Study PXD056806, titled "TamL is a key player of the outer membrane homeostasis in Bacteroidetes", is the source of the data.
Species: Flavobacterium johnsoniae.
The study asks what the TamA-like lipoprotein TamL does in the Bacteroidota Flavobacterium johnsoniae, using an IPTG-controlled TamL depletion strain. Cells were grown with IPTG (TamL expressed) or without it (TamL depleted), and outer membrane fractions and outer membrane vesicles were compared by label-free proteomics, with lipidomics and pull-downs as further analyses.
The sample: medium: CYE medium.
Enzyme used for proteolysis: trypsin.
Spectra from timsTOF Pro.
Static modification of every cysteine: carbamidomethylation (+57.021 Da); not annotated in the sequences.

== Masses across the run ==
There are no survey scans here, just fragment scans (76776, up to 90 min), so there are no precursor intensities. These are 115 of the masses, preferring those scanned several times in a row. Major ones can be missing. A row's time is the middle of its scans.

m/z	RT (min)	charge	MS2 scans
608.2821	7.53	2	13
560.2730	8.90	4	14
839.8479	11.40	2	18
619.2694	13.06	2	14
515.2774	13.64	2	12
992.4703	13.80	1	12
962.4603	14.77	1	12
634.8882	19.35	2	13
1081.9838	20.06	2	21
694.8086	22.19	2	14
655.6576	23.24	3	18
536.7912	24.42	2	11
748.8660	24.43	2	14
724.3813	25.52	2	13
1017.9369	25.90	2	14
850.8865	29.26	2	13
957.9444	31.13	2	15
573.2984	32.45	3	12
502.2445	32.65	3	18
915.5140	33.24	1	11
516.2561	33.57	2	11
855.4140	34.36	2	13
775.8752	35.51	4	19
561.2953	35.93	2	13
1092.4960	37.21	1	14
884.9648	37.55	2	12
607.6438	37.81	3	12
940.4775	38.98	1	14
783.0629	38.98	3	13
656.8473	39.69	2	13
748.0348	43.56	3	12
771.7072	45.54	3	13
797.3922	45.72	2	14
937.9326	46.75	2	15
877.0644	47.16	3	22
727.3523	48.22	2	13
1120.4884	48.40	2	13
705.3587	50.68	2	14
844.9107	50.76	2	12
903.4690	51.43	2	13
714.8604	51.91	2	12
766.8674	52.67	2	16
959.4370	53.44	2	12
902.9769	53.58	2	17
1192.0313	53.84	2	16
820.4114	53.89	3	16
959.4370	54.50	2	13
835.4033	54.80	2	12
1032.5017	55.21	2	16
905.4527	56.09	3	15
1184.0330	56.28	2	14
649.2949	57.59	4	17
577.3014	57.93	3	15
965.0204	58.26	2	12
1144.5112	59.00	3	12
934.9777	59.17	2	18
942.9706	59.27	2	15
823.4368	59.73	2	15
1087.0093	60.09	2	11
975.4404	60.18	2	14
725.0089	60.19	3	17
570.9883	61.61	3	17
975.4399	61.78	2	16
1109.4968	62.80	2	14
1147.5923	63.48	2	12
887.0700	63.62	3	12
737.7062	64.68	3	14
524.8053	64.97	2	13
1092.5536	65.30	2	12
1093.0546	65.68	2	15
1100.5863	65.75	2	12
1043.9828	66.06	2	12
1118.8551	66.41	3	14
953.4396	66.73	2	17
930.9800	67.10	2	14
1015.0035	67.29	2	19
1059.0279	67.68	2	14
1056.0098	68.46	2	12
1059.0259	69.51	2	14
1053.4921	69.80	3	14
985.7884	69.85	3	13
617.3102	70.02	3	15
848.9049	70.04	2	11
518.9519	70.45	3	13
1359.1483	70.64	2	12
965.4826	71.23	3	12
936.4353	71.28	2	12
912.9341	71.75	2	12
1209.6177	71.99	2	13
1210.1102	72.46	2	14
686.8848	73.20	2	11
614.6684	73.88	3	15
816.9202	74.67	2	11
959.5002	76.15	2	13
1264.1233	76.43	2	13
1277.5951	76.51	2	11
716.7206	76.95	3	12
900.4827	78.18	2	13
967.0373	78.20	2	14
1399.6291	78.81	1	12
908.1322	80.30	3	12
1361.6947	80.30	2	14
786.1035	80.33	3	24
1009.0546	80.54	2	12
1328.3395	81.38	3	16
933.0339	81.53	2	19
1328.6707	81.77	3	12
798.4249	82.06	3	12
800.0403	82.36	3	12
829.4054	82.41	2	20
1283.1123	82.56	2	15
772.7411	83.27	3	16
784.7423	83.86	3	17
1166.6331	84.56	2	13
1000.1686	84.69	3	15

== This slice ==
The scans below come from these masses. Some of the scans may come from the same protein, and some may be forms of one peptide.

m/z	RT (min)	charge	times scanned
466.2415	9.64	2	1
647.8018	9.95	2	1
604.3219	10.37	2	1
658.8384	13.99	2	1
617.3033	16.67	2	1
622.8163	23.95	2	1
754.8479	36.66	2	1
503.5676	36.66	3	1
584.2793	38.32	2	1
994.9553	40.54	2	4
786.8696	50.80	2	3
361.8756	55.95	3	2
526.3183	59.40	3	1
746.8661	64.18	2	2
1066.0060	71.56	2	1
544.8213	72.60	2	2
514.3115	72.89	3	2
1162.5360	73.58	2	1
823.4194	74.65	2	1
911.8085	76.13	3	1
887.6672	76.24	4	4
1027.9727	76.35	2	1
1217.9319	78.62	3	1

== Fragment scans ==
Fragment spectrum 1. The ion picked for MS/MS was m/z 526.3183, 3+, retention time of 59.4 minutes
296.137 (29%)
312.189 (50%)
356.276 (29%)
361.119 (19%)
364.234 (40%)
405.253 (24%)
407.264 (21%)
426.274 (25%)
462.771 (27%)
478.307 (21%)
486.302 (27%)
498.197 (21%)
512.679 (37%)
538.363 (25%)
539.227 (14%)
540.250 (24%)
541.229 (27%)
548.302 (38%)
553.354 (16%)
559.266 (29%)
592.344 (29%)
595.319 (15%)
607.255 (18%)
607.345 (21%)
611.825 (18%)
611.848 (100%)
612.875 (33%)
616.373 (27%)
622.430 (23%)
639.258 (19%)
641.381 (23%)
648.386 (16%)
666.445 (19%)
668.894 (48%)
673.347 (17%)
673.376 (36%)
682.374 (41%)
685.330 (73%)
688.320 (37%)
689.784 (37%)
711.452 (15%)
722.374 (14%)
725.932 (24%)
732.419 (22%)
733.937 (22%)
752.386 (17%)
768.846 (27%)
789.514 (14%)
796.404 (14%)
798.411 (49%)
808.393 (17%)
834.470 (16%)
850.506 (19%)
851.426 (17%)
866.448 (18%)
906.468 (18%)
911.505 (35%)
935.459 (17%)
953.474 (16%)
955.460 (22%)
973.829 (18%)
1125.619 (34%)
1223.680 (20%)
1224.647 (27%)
Proposed sequence: IKIPTLILHGTQDK
Chance of being right: 90%
Protein: Alpha/beta hydrolase fold protein (Fjoh_3736, A5FDH2)
Ion assignments:
611.848	y(11)++
666.445	b(6)+
685.330	y(6)+
732.419	y(13)++
798.411	y(7)+
911.505	y(8)+
1125.619	y(10)+

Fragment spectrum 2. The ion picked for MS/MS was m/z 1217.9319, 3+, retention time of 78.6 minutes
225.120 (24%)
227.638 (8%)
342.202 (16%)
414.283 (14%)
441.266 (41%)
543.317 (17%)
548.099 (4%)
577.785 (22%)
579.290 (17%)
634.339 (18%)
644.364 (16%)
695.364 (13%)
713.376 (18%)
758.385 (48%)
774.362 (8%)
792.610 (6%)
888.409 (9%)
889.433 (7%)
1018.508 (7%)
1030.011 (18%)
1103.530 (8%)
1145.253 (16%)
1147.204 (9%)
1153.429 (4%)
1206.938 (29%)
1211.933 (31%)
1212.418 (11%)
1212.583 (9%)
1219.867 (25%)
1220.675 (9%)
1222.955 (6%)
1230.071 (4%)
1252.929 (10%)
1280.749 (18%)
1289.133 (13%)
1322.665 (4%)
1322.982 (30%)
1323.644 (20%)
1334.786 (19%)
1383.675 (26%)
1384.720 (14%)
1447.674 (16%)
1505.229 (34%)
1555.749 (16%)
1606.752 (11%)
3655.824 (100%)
Proposed sequence: VLEVTTDEPGIQFYSGNFLDGTLPTPNGGTFAHR at M+1
Chance of being right: 30%
Competing matches: VLEVTTDEPGIQ[Deamidated]FYSGNFLDGTLPTPNGGTFAHR (15%)
The 1 Da shift has two readings: isotope or deamidation.
Protein: Aldose 1-epimerase (SAMN05444388_101827, A0A1M5HE80), if the peptide is right
Ion assignments, taking the likeliest candidate:
342.202	b(3)+
441.266	b(4)+
577.785	y(11)++
634.339	y(12)++
713.376	y(14)++
758.385	b(7)+
1030.011	y(20)++
1211.933	prec-NH3+++

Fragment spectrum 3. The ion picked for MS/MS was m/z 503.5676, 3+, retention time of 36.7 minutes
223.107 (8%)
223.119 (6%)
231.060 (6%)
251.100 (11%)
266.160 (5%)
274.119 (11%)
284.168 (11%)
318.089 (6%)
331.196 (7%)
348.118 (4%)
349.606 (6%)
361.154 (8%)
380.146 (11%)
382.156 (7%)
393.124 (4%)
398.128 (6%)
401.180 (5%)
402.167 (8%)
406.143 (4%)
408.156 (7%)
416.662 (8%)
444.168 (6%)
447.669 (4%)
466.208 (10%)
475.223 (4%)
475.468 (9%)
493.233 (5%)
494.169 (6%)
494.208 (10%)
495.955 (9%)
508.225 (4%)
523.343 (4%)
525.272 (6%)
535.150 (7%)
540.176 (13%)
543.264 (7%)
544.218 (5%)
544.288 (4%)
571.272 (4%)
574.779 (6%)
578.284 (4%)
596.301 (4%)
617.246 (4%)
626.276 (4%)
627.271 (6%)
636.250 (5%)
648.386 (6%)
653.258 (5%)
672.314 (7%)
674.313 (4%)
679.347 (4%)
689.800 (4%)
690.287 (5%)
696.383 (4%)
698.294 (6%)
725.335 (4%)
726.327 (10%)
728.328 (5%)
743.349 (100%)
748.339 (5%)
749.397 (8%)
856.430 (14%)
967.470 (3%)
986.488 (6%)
Proposed sequence: ICSYELAEQMHK
Chance of being right: 99%
Protein: Alpha/beta hydrolase fold protein (Fjoh_3736, A5FDH2)
Ion assignments:
223.107	SY-CO internal
251.100	SY internal
266.160	y(2)-H2O+
274.119	b(2)+
284.168	y(2)+
361.154	b(3)+
380.146	SYE internal
493.233	y(8)++
540.176	CSYE internal
543.264	y(4)+
574.779	y(9)++
653.258	b(5)+
672.314	y(5)+
689.800	y(11)-NH3++
698.294	y(11)++
725.335	y(6)-H2O+
726.327	y(6)-NH3+
743.349	y(6)+
748.339	b(6)-H2O+
856.430	y(7)+
967.470	y(8)-H2O+

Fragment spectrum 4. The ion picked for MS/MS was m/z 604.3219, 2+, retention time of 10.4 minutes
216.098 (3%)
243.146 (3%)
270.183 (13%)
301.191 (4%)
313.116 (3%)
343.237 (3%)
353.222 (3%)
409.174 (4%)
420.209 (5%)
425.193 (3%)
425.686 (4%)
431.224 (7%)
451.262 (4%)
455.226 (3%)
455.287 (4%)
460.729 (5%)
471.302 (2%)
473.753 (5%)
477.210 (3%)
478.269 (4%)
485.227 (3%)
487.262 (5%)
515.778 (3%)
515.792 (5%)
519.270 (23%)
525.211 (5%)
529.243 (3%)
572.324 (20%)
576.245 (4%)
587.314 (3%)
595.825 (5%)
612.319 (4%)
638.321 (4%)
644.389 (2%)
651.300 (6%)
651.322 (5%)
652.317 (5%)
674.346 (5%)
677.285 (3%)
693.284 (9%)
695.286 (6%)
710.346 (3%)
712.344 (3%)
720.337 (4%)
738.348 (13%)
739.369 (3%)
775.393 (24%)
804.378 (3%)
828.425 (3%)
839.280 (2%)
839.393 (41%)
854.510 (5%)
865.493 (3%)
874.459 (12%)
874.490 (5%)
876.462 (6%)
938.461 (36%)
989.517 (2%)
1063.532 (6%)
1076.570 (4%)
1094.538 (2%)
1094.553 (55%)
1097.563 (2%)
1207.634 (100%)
Proposed sequence: IGVVTSNKM[Oxidation]DK
Chance of being right: 99%
Protein: Small ribosomal subunit protein uS17 (rpsQ, A0A1M5L8M4)
Ion assignments:
270.183	b(3)+
409.174	y(3)+
431.224	TSNK internal
460.729	y(8)-H2O++
473.753	b(9)++
477.210	SNKM[Oxidation] internal
519.270	y(9)++
572.324	prec-CH4SO++
587.314	y(5)-CH4SO+
651.322	y(5)+
674.346	y(6)-CH4SO+
720.337	y(6)-H2O+
738.348	y(6)+
775.393	y(7)-CH4SO+
839.393	y(7)+
874.459	y(8)-CH4SO+
938.461	y(8)+
1094.553	y(10)+
1207.634	prec+

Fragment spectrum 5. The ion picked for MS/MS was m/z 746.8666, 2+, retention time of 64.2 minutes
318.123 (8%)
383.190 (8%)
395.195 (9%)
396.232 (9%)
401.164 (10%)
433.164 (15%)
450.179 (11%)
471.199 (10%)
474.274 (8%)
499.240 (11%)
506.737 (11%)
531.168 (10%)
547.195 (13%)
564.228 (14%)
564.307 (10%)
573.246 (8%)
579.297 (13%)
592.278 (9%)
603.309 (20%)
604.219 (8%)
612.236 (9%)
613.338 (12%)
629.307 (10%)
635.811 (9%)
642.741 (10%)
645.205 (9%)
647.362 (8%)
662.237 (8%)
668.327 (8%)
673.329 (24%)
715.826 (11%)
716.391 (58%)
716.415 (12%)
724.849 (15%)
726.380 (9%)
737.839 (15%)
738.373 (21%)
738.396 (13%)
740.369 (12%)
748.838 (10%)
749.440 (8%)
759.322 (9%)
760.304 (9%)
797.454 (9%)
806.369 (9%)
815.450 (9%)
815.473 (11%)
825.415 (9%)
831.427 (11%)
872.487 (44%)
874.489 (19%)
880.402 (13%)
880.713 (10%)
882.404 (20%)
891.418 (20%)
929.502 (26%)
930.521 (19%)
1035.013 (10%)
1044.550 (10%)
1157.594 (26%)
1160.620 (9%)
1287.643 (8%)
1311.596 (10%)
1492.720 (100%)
Proposed sequence: MGFNNGGVLEAVER
Chance of being right: 99%
Protein: Dihydroorotate dehydrogenase (quinone) (pyrD, A5FHT2)
Ion assignments:
318.123	b(3)-H2O+
450.179	b(4)+
474.274	y(4)+
547.195	b(5)-NH3+
564.228	b(5)+
579.297	y(11)++
603.309	y(5)+
604.219	b(6)-NH3+
716.391	y(6)+
759.322	b(8)-H2O+
760.304	b(8)-NH3+
797.454	y(7)-H2O+
815.473	y(7)+
872.487	y(8)+
929.502	y(9)+
1157.594	y(11)+
1287.643	y(12)-NH3+
1492.720	prec+

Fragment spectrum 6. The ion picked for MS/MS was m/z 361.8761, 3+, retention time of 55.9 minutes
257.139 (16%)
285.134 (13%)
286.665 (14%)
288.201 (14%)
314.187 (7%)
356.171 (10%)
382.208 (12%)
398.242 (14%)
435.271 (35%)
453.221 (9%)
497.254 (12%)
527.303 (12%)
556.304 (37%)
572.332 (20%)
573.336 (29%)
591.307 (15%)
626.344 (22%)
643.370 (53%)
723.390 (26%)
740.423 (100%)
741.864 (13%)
Proposed sequence: IVMPAHFLR
Chance of being right: 99%
Protein: Acyl-[acyl-carrier-protein] desaturase (SAMN05444388_108145, A0A1M6PN58)
Ion assignments:
257.139	HF-CO internal
285.134	HF internal
286.665	y(4)++
288.201	y(2)+
356.171	AHF internal
435.271	y(3)+
453.221	PAHF internal
572.332	y(4)+
626.344	y(5)-NH3+
643.370	y(5)+
723.390	y(6)-NH3+
740.423	y(6)+

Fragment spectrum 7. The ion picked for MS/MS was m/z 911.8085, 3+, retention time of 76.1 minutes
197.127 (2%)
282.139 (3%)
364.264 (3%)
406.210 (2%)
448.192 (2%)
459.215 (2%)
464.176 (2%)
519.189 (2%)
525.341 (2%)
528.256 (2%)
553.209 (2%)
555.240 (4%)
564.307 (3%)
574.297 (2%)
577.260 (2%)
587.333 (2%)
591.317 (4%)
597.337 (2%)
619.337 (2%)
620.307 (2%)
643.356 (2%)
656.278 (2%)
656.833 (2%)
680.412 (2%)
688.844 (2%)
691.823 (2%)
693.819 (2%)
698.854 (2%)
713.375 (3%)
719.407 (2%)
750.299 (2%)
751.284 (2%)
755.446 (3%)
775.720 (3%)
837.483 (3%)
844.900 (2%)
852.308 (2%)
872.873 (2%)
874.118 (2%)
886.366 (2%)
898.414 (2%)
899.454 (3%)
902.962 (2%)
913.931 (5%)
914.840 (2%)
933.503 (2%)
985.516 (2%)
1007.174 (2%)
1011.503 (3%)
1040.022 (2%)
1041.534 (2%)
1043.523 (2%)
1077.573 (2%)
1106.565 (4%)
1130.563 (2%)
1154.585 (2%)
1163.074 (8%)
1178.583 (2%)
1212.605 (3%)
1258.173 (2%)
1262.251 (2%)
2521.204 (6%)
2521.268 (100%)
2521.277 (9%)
Proposed sequence: LVPVNEDTEIISIQGFVCKPEFAK
Chance of being right: 90%
Protein: DNA mismatch repair protein MutL (mutL, A5FNH2)
Ion assignments:
197.127	VP internal
555.240	PVNED internal
574.297	y(5)-NH3+
591.317	y(5)+
719.407	y(6)+
874.118	y(23)+++
933.503	y(16)++
1041.534	y(18)++
1163.074	y(20)++
1212.605	y(21)++
2521.268	y(22)+

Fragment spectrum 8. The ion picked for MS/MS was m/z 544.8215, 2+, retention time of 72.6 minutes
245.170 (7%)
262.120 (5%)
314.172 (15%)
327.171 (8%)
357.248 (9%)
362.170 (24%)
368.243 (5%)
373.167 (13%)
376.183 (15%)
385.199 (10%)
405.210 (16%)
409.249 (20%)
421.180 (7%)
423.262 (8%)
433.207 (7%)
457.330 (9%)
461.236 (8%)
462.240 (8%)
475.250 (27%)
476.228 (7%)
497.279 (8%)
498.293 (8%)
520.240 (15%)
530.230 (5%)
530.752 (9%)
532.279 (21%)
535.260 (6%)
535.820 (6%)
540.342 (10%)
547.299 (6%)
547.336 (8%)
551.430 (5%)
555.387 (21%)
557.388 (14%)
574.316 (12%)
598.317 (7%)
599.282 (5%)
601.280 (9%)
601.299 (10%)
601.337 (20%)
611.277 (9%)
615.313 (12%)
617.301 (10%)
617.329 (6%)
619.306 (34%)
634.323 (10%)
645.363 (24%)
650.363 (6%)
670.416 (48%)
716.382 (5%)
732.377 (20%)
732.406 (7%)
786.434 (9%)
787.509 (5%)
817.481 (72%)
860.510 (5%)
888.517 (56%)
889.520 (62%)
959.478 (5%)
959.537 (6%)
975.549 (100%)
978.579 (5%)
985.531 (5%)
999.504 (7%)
Proposed sequence: LSAFDVVLPK
Chance of being right: 99%
Protein: Phosphoribosylaminoimidazole-succinocarboxamide synthase (purC, A5FGB9)
Ion assignments:
314.172	DVV internal
357.248	y(3)+
362.170	FDV internal
409.249	y(7)++
433.207	AFDV internal
461.236	FDVV internal
535.820	prec-H2O++
555.387	y(5)+
615.313	b(6)-H2O+
670.416	y(6)+
732.406	b(7)+
817.481	y(7)+
888.517	y(8)+
889.520	y(8)+ iso1
975.549	y(9)+

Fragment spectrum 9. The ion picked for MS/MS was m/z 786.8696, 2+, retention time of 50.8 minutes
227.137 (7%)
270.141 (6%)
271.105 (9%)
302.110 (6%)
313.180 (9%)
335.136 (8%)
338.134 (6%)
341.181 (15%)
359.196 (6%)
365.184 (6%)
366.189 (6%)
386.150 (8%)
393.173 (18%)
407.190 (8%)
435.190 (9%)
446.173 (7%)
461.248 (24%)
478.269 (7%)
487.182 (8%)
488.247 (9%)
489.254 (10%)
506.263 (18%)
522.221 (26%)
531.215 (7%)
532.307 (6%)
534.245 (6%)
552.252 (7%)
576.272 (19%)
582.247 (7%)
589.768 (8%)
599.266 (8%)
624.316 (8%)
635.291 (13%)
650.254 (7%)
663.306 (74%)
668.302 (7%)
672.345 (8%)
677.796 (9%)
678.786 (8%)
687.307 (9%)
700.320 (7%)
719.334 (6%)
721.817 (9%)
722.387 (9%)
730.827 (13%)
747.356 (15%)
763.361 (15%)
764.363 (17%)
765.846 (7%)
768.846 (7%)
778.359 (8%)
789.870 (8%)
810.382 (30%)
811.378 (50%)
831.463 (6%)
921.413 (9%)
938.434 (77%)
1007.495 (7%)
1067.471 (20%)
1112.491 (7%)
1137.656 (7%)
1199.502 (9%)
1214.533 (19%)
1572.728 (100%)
Proposed sequence: ISSAFEQFSDSAQR
Chance of being right: 99%
Protein: Acyl-[acyl-carrier-protein] desaturase (SAMN05444388_108145, A0A1M6PN58)
Ion assignments:
270.141	b(3)-H2O+
341.181	b(4)-H2O+
359.196	b(4)+
435.190	SAFE internal
461.248	y(4)+
478.269	a(5)+
488.247	b(5)-H2O+
506.263	b(5)+
534.245	y(9)++
576.272	y(5)+
599.266	y(10)-NH3++
635.291	b(6)+
663.306	y(6)+
677.796	y(12)-H2O++
721.817	y(13)-NH3++
763.361	b(7)+
778.359	prec-NH3++
810.382	y(7)+
921.413	y(8)-NH3+
938.434	y(8)+
1067.471	y(9)+
1112.491	b(10)+
1199.502	b(11)+
1214.533	y(10)+
1572.728	prec+

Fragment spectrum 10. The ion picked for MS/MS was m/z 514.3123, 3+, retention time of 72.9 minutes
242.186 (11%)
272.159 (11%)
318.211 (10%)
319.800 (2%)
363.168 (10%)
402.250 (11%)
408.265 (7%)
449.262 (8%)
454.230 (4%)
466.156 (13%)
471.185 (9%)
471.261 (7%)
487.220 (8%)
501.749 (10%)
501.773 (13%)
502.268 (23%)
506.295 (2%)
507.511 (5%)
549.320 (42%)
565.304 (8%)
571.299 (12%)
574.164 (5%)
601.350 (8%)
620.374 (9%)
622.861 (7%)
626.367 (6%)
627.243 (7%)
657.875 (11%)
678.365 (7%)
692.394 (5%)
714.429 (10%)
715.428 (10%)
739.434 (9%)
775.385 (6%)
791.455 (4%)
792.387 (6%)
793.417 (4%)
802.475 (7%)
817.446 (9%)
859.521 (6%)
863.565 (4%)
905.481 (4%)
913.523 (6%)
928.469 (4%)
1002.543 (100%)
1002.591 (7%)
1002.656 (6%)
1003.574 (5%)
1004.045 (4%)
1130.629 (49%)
Proposed sequence: LIALKPLNEFINR
Chance of being right: 99%
Protein: TIGR02453 family protein (Fjoh_0215, A5FNG1)
Ion assignments:
242.186	LK internal
402.250	y(3)+
454.230	PLNE internal
501.773	y(8)++
549.320	y(4)+
657.875	y(11)++
678.365	y(5)+
714.429	y(12)++
775.385	y(6)-NH3+
792.387	y(6)+
863.565	b(8)+
905.481	y(7)+
1002.543	y(8)+
1130.629	y(9)+

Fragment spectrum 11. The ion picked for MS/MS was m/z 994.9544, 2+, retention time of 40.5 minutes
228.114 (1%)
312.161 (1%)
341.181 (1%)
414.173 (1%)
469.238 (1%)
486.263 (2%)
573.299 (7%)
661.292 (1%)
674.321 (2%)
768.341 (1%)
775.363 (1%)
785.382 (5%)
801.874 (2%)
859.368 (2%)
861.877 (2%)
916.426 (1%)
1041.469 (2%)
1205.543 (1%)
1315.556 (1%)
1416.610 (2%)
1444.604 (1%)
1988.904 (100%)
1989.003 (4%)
Proposed sequence: TGLCLETEHYPDSPNQK
Chance of being right: 90%
Protein: Aldose 1-epimerase (SAMN05444388_101827, A0A1M5HE80)
Ion assignments:
414.173	b(4)-H2O+
469.238	y(4)-NH3+
486.263	y(4)+
573.299	y(5)+
674.321	b(6)+
768.341	y(7)-NH3+
775.363	b(7)+
785.382	y(7)+
859.368	y(14)++
1041.469	b(9)+
1416.610	b(12)+
1988.904	prec+

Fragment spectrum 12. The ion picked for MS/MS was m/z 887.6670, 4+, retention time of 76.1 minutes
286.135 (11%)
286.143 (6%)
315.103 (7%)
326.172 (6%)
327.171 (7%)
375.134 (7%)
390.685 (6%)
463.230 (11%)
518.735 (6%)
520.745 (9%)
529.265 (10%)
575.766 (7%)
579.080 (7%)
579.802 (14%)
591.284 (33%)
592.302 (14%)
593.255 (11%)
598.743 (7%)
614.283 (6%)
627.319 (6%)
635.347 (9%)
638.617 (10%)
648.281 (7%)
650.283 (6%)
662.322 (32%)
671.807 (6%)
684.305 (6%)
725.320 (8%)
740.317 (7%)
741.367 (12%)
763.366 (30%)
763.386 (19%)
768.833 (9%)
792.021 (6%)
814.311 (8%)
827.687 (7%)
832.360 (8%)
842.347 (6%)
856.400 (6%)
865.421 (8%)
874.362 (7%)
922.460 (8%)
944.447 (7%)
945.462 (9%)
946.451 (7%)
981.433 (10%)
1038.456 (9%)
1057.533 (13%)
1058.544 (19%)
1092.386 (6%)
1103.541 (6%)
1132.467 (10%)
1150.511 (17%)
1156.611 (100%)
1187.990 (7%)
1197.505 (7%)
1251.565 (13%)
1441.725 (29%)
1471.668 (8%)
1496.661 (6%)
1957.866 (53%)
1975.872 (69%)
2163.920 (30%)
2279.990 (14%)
Proposed sequence: unknown
A peptide near this m/z would explain some peaks: AIGQSNEMLIVIDGMPINNGNNTNDGTTAQSSGGR, charge 4, m/z 887.42; its peaks: y(6)+ 591.284, y(7)+ 662.322, y(8)+ 763.366, b(9)+ 944.447, b(10)+ 1057.533, y(12)+ 1150.511

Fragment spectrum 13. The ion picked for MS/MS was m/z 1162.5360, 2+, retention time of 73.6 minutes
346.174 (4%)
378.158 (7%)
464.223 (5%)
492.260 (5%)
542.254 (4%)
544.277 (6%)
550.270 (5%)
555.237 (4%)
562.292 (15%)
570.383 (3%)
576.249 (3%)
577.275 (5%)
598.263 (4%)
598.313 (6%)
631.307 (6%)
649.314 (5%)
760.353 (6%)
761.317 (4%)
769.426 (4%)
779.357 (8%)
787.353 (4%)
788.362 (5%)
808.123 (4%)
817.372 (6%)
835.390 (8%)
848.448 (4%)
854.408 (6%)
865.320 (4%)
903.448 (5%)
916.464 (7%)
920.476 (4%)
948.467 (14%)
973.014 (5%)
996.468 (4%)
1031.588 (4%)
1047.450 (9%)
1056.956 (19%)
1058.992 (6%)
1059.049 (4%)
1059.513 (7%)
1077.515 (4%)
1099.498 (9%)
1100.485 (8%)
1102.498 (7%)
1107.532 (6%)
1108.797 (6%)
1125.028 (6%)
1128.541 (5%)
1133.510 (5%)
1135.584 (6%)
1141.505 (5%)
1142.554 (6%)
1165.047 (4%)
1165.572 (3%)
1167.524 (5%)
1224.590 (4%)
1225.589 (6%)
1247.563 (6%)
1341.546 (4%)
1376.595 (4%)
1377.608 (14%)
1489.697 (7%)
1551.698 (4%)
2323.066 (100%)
Proposed sequence: IVYDASEGIEFPSETFDNYK
Chance of being right: 90%
Protein: GDSL-like Lipase/Acylhydrolase family protein (SAMN05444388_103231, A0A1M5KVJ9)
Ion assignments:
544.277	b(5)-H2O+
562.292	b(5)+
631.307	b(6)-H2O+
649.314	b(6)+
760.353	b(7)-H2O+
787.353	y(6)+
817.372	b(8)-H2O+
835.390	b(8)+
920.476	a(9)+
948.467	b(9)+
1047.450	y(18)-H2O++
1059.513	b(10)-H2O+
1077.515	b(10)+
1100.485	y(9)+
1224.590	b(11)+
1225.589	b(11)+ iso1
1247.563	y(10)+
1376.595	y(11)+
1489.697	y(12)+

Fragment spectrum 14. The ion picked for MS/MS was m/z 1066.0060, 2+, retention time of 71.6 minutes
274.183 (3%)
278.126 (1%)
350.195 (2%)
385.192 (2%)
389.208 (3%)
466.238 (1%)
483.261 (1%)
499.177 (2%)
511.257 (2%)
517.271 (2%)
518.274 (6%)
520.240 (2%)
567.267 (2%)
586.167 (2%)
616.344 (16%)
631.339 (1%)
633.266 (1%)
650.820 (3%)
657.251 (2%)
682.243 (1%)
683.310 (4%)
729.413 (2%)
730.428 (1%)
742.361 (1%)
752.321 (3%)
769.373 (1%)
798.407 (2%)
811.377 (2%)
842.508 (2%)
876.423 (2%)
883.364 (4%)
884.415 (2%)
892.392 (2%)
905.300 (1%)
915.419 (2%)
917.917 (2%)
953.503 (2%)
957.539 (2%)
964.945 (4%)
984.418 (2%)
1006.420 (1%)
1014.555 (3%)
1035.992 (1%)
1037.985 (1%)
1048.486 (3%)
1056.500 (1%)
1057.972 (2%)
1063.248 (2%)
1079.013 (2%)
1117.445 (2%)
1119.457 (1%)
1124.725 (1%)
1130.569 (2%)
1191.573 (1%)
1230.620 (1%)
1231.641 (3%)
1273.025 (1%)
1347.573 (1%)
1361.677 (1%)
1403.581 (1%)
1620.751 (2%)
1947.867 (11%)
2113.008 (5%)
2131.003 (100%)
Proposed sequence: IAYYGDSMTDGDLIVQDVR
Chance of being right: 99%
Protein: GDSL-like Lipase/Acylhydrolase family protein (SAMN05444388_103231, A0A1M5KVJ9)
Ion assignments:
274.183	y(2)+
389.208	y(3)+
483.261	a(4)+
511.257	b(4)+
517.271	y(4)+
616.344	y(5)+
683.310	b(6)+
729.413	y(6)+
752.321	b(7)-H2O+
842.508	y(7)+
883.364	b(8)-H2O+
957.539	y(8)+
964.945	y(17)-H2O++
984.418	b(9)-H2O+
1014.555	y(9)+
1117.445	b(10)+
1230.620	y(11)+
1361.677	y(12)+
1620.751	y(15)+
2131.003	prec+

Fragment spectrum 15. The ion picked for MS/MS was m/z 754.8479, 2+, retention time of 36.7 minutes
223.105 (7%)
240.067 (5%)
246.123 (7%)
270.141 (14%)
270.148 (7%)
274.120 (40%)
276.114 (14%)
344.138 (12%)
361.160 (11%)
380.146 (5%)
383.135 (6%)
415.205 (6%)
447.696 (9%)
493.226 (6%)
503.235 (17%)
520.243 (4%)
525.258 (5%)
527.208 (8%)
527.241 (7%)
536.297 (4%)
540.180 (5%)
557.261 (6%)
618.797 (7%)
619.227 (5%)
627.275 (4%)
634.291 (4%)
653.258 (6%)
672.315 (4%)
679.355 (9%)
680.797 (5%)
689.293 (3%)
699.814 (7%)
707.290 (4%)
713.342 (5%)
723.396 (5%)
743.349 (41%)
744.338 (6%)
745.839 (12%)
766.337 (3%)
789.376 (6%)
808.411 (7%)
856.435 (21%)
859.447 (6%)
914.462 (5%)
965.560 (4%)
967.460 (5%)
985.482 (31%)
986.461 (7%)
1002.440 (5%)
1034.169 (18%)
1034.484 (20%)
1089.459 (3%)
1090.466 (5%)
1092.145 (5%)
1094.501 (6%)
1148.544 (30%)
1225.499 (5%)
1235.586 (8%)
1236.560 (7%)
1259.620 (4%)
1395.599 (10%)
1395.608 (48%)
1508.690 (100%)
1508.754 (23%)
The same neutral mass as scan 3, at another charge and at about the same time. Recurring here: scan 3's b(2)+, b(3)+, b(5)+, y(5)+, y(6)+ and y(7)+.
Proposed sequence: ICSYELAEQMHK
Chance of being right: 99%
Protein: Alpha/beta hydrolase fold protein (Fjoh_3736, A5FDH2)
Ion assignments:
246.123	a(2)+
274.120	b(2)+
361.160	b(3)+
380.146	SYE internal
415.205	y(3)+
493.226	SYEL internal
525.258	y(4)-H2O+
653.258	b(5)+
672.315	y(5)+
689.293	y(11)-H2O++
743.349	y(6)+
745.839	prec-H2O++
766.337	b(6)+
856.435	y(7)+
967.460	y(8)-H2O+
985.482	y(8)+
1094.501	b(9)+
1148.544	y(9)+
1225.499	b(10)+
1235.586	y(10)+
1395.599	y(11)+
1508.690	prec+

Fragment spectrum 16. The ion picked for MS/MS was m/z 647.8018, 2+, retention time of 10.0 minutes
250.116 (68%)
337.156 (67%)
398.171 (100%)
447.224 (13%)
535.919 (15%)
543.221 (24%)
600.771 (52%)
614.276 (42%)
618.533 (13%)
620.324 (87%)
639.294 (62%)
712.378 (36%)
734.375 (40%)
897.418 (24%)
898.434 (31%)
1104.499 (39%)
Proposed sequence: SFYYNHAQHK
Chance of being right: 90%
Protein: Shikimate kinase (aroK, A5FNY2)
Ion assignments:
398.171	b(3)+
543.221	b(4)-H2O+
620.324	y(5)+
639.294	prec-NH3++
734.375	y(6)+
897.418	y(7)+

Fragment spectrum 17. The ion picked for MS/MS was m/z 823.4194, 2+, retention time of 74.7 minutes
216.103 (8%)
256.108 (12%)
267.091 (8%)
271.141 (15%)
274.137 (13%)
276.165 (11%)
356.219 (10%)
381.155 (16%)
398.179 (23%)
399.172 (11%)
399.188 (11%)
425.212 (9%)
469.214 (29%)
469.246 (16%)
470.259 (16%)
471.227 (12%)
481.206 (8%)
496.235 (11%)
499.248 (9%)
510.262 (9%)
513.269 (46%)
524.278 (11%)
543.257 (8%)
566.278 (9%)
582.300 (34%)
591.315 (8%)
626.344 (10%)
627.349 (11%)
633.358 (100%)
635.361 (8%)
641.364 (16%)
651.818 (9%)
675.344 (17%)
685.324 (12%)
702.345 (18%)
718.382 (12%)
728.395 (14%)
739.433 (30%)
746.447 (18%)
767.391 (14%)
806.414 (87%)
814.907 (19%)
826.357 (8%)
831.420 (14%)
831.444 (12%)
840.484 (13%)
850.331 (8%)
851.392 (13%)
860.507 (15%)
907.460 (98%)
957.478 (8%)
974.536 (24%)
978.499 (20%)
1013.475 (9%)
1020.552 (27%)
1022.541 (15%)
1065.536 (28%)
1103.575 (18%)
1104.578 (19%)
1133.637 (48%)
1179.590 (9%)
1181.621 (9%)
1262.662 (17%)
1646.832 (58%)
Proposed sequence: IENWENNLPEFIK
Chance of being right: 90%
Protein: CinA-like protein (Fjoh_4984, A5F9Y3)
Ion assignments:
543.257	b(4)+
633.358	y(5)+
702.345	y(11)++
746.447	y(6)+
814.907	prec-NH3++
974.536	y(8)+
1013.475	b(8)+
1103.575	y(9)+
1104.578	y(9)+ iso1
Apparently also in the isolation window: GVNIELITPSVSNFR, charge 2, m/z 823.45; its peaks: b(3)+ 271.141, b(5)+ 513.269, b(7)+ 739.433, y(7)+ 806.414, b(8)+ 840.484, y(8)+ 907.460, y(9)+ 1020.552, y(10)+ 1133.637

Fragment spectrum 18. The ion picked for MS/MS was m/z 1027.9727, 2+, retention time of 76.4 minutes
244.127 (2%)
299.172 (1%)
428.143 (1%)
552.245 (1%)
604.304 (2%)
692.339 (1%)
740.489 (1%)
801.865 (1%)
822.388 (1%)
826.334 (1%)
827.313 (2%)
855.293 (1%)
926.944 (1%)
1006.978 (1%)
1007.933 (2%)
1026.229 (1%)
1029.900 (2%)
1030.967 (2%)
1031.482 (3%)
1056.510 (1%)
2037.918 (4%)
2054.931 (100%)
Proposed sequence: SDGANMLHLDYFEGLMNK
Chance of being right: 60%
Protein: 3-deoxy-8-phosphooctulonate synthase (SAMN05444388_10462, A0A1M5M6D2), if the peptide is right
Ion assignments:
244.127	y(2)-NH3+
428.143	b(5)-NH3+
926.944	y(16)++
2054.931	prec+

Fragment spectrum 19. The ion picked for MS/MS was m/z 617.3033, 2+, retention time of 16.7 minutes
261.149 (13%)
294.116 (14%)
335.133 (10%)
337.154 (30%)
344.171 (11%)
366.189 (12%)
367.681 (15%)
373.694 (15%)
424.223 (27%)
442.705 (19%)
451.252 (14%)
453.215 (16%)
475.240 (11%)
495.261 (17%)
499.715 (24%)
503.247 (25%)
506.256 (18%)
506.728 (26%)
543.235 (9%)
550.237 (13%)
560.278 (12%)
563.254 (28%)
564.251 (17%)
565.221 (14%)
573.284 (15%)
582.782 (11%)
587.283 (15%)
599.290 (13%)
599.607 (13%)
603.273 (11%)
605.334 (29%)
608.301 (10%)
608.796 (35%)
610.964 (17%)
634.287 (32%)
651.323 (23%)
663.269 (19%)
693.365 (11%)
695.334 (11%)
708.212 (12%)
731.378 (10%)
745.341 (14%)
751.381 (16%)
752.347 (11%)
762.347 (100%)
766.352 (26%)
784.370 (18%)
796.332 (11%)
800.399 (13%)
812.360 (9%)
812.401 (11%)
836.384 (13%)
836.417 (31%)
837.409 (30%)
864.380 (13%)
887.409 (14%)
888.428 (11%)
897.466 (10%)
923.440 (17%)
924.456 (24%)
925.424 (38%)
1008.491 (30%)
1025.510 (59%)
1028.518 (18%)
Proposed sequence: AHQLGMTAYNK
Chance of being right: 99%
Protein: Cobalt-zinc-cadmium resistance protein CzcA (SAMN05444388_1218, A0A1M5VXK3)
Ion assignments:
424.223	y(3)+
495.261	y(4)+
573.284	y(10)-NH3++
608.301	prec-H2O++
608.796	prec-NH3++
766.352	y(7)-H2O+
784.370	y(7)+
897.466	y(8)+
1008.491	y(9)-NH3+
1025.510	y(9)+

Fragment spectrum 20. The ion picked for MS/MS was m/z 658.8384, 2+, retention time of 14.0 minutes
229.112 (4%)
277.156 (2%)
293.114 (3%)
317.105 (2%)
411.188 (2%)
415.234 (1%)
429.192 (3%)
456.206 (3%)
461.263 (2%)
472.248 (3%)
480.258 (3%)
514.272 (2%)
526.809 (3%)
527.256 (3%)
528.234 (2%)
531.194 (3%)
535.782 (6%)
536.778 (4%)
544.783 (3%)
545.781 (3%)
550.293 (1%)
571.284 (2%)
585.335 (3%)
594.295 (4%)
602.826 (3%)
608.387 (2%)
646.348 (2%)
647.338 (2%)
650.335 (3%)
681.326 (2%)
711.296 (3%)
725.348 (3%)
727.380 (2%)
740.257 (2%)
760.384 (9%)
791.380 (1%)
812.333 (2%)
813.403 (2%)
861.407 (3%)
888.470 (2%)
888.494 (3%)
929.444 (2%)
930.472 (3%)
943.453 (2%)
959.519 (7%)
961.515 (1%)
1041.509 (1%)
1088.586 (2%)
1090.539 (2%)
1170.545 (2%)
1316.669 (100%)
Proposed sequence: DIEAKNEQLEK
Chance of being right: 99%
Protein: Aldose 1-epimerase (SAMN05444388_101827, A0A1M5HE80)
Ion assignments:
229.112	b(2)+
411.188	b(4)-H2O+
429.192	b(4)+
456.206	b(8)-NH3++
480.258	y(8)++
535.782	y(9)-H2O++
544.783	y(9)++
646.348	y(5)+
650.335	prec-NH3++
760.384	y(6)+
888.470	y(7)+
959.519	y(8)+
1041.509	b(9)+
1170.545	b(10)+
1316.669	prec+

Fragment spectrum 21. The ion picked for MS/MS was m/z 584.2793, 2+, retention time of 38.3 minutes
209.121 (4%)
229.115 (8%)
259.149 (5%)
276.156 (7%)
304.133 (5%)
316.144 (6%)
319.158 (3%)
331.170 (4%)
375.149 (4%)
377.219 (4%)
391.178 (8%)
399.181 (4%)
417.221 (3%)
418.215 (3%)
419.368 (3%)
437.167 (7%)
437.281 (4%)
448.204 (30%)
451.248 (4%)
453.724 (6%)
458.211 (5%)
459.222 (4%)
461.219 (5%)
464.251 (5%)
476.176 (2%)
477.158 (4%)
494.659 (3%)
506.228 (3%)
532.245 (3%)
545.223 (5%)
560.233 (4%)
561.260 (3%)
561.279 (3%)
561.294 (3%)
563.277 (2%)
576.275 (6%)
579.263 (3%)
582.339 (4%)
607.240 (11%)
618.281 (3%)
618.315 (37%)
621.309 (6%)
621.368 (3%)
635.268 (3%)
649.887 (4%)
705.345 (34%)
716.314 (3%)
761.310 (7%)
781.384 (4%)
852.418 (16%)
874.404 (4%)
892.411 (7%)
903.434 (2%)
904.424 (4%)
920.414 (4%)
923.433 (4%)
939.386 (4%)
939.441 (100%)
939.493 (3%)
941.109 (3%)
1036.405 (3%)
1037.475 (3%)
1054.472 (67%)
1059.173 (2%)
Proposed sequence: IDSFSGIGDEK
Chance of being right: 99%
Protein: 3-deoxy-8-phosphooctulonate synthase (SAMN05444388_10462, A0A1M5M6D2)
Ion assignments:
229.115	b(2)+
276.156	y(2)+
391.178	y(3)+
437.167	DSFS internal
448.204	y(4)+
461.219	y(9)-H2O++
532.245	b(5)-H2O+
561.294	y(5)+
618.315	y(6)+
705.345	y(7)+
852.418	y(8)+
874.404	b(9)-H2O+
892.411	b(9)+
939.441	y(9)+
1054.472	y(10)+

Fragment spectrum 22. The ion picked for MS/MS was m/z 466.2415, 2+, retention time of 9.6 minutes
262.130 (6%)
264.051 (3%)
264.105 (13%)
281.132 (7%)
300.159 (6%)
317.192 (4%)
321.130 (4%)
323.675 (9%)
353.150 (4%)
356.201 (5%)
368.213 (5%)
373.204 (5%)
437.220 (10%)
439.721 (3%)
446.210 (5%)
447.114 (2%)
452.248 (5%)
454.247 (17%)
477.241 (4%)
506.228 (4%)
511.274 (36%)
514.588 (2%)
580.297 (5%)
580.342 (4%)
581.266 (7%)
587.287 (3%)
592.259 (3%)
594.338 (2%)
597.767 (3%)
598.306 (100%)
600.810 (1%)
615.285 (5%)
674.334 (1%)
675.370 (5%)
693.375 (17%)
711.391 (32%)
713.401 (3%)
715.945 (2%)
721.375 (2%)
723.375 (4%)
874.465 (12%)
Proposed sequence: GYLSGHAAR
Chance of being right: 99%
Protein: Phosphoribosylaminoimidazole-succinocarboxamide synthase (purC, A5FGB9)
Ion assignments:
317.192	y(3)+
356.201	y(7)++
437.220	y(4)-NH3+
454.247	y(4)+
511.274	y(5)+
580.297	y(6)-H2O+
598.306	y(6)+
615.285	b(6)+
693.375	y(7)-H2O+
711.391	y(7)+
874.465	y(8)+

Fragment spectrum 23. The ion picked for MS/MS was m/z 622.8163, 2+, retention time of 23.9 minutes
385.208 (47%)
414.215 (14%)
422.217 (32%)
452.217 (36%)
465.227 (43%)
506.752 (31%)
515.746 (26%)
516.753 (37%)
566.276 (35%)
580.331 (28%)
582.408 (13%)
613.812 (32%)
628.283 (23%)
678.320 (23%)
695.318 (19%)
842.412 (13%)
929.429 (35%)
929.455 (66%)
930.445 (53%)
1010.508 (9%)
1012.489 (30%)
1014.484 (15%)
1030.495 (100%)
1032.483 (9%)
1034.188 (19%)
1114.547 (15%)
Proposed sequence: LTTSFDKYNR
Chance of being right: 99%
Protein: Protein involved in gliding motility SprE (SAMN05444388_101895, A0A1M5HKA0)
Ion assignments:
385.208	b(4)-H2O+
452.217	y(3)+
465.227	y(7)++
506.752	y(8)-H2O++
515.746	y(8)++
566.276	y(9)++
580.331	y(4)+
613.812	prec-H2O++
678.320	y(5)-NH3+
842.412	y(6)+
929.455	y(7)+
1012.489	y(8)-H2O+
1030.495	y(8)+

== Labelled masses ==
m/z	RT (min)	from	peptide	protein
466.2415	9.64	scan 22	GYLSGHAAR	purC
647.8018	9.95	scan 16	SFYYNHAQHK	aroK
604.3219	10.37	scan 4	IGVVTSNKM[Oxidation]DK	rpsQ
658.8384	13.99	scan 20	DIEAKNEQLEK	Aldose 1-epimerase (A0A1M5HE80)
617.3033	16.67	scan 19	AHQLGMTAYNK	Cobalt-zinc-cadmium resistance protein CzcA (A0A1M5VXK3)
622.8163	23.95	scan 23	LTTSFDKYNR	Protein involved in gliding motility SprE (A0A1M5HKA0)
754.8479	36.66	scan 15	ICSYELAEQMHK	Alpha/beta hydrolase fold protein (A5FDH2)
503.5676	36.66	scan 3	ICSYELAEQMHK	Alpha/beta hydrolase fold protein (A5FDH2)
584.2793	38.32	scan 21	IDSFSGIGDEK	3-deoxy-8-phosphooctulonate synthase (A0A1M5M6D2)
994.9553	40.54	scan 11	TGLCLETEHYPDSPNQK	Aldose 1-epimerase (A0A1M5HE80)
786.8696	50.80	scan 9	ISSAFEQFSDSAQR	Acyl-[acyl-carrier-protein] desaturase (A0A1M6PN58)
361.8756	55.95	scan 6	IVMPAHFLR	Acyl-[acyl-carrier-protein] desaturase (A0A1M6PN58)
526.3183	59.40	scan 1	IKIPTLILHGTQDK	Alpha/beta hydrolase fold protein (A5FDH2)
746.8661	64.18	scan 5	MGFNNGGVLEAVER	pyrD
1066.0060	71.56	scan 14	IAYYGDSMTDGDLIVQDVR	GDSL-like Lipase/Acylhydrolase family protein (A0A1M5KVJ9)
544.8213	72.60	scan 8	LSAFDVVLPK	purC
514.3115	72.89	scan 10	LIALKPLNEFINR	TIGR02453 family protein (A5FNG1)
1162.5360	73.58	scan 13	IVYDASEGIEFPSETFDNYK	GDSL-like Lipase/Acylhydrolase family protein (A0A1M5KVJ9)
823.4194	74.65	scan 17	IENWENNLPEFIK	Fjoh_4984
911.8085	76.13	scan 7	LVPVNEDTEIISIQGFVCKPEFAK	mutL
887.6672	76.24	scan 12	unknown	-
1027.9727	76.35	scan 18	SDGANMLHLDYFEGLMNK (uncertain)	3-deoxy-8-phosphooctulonate synthase (A0A1M5M6D2), if the peptide is right
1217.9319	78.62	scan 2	VLEVTTDEPGIQFYSGNFLDGTLPTPNGGTFAHR at M+1 (only a guess)	Aldose 1-epimerase (A0A1M5HE80), if the peptide is right

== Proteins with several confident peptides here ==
- Scans 1, 3 and 15: 2 peptides of Alpha/beta hydrolase fold protein (Fjoh_3736, A5FDH2). These scans cover residues 246-271 of its 305 residues.
- Scans 6 and 9: 2 peptides of Acyl-[acyl-carrier-protein] desaturase (SAMN05444388_108145, A0A1M6PN58). These scans cover residues 233-241 and 247-260 of its 330 residues.
- Scans 8 and 22: 2 peptides of Phosphoribosylaminoimidazole-succinocarboxamide synthase (purC, A5FGB9). These scans cover residues 42-51 and 104-112 of its 317 residues.
- Scans 11 and 20: 2 peptides of Aldose 1-epimerase (SAMN05444388_101827, A0A1M5HE80). These scans cover residues 276-286 and 351-367 of its 392 residues. Scan 2 may belong here too.
- Scans 13 and 14: 2 peptides of GDSL-like Lipase/Acylhydrolase family protein (SAMN05444388_103231, A0A1M5KVJ9). These scans cover residues 74-93 and 118-136 of its 490 residues.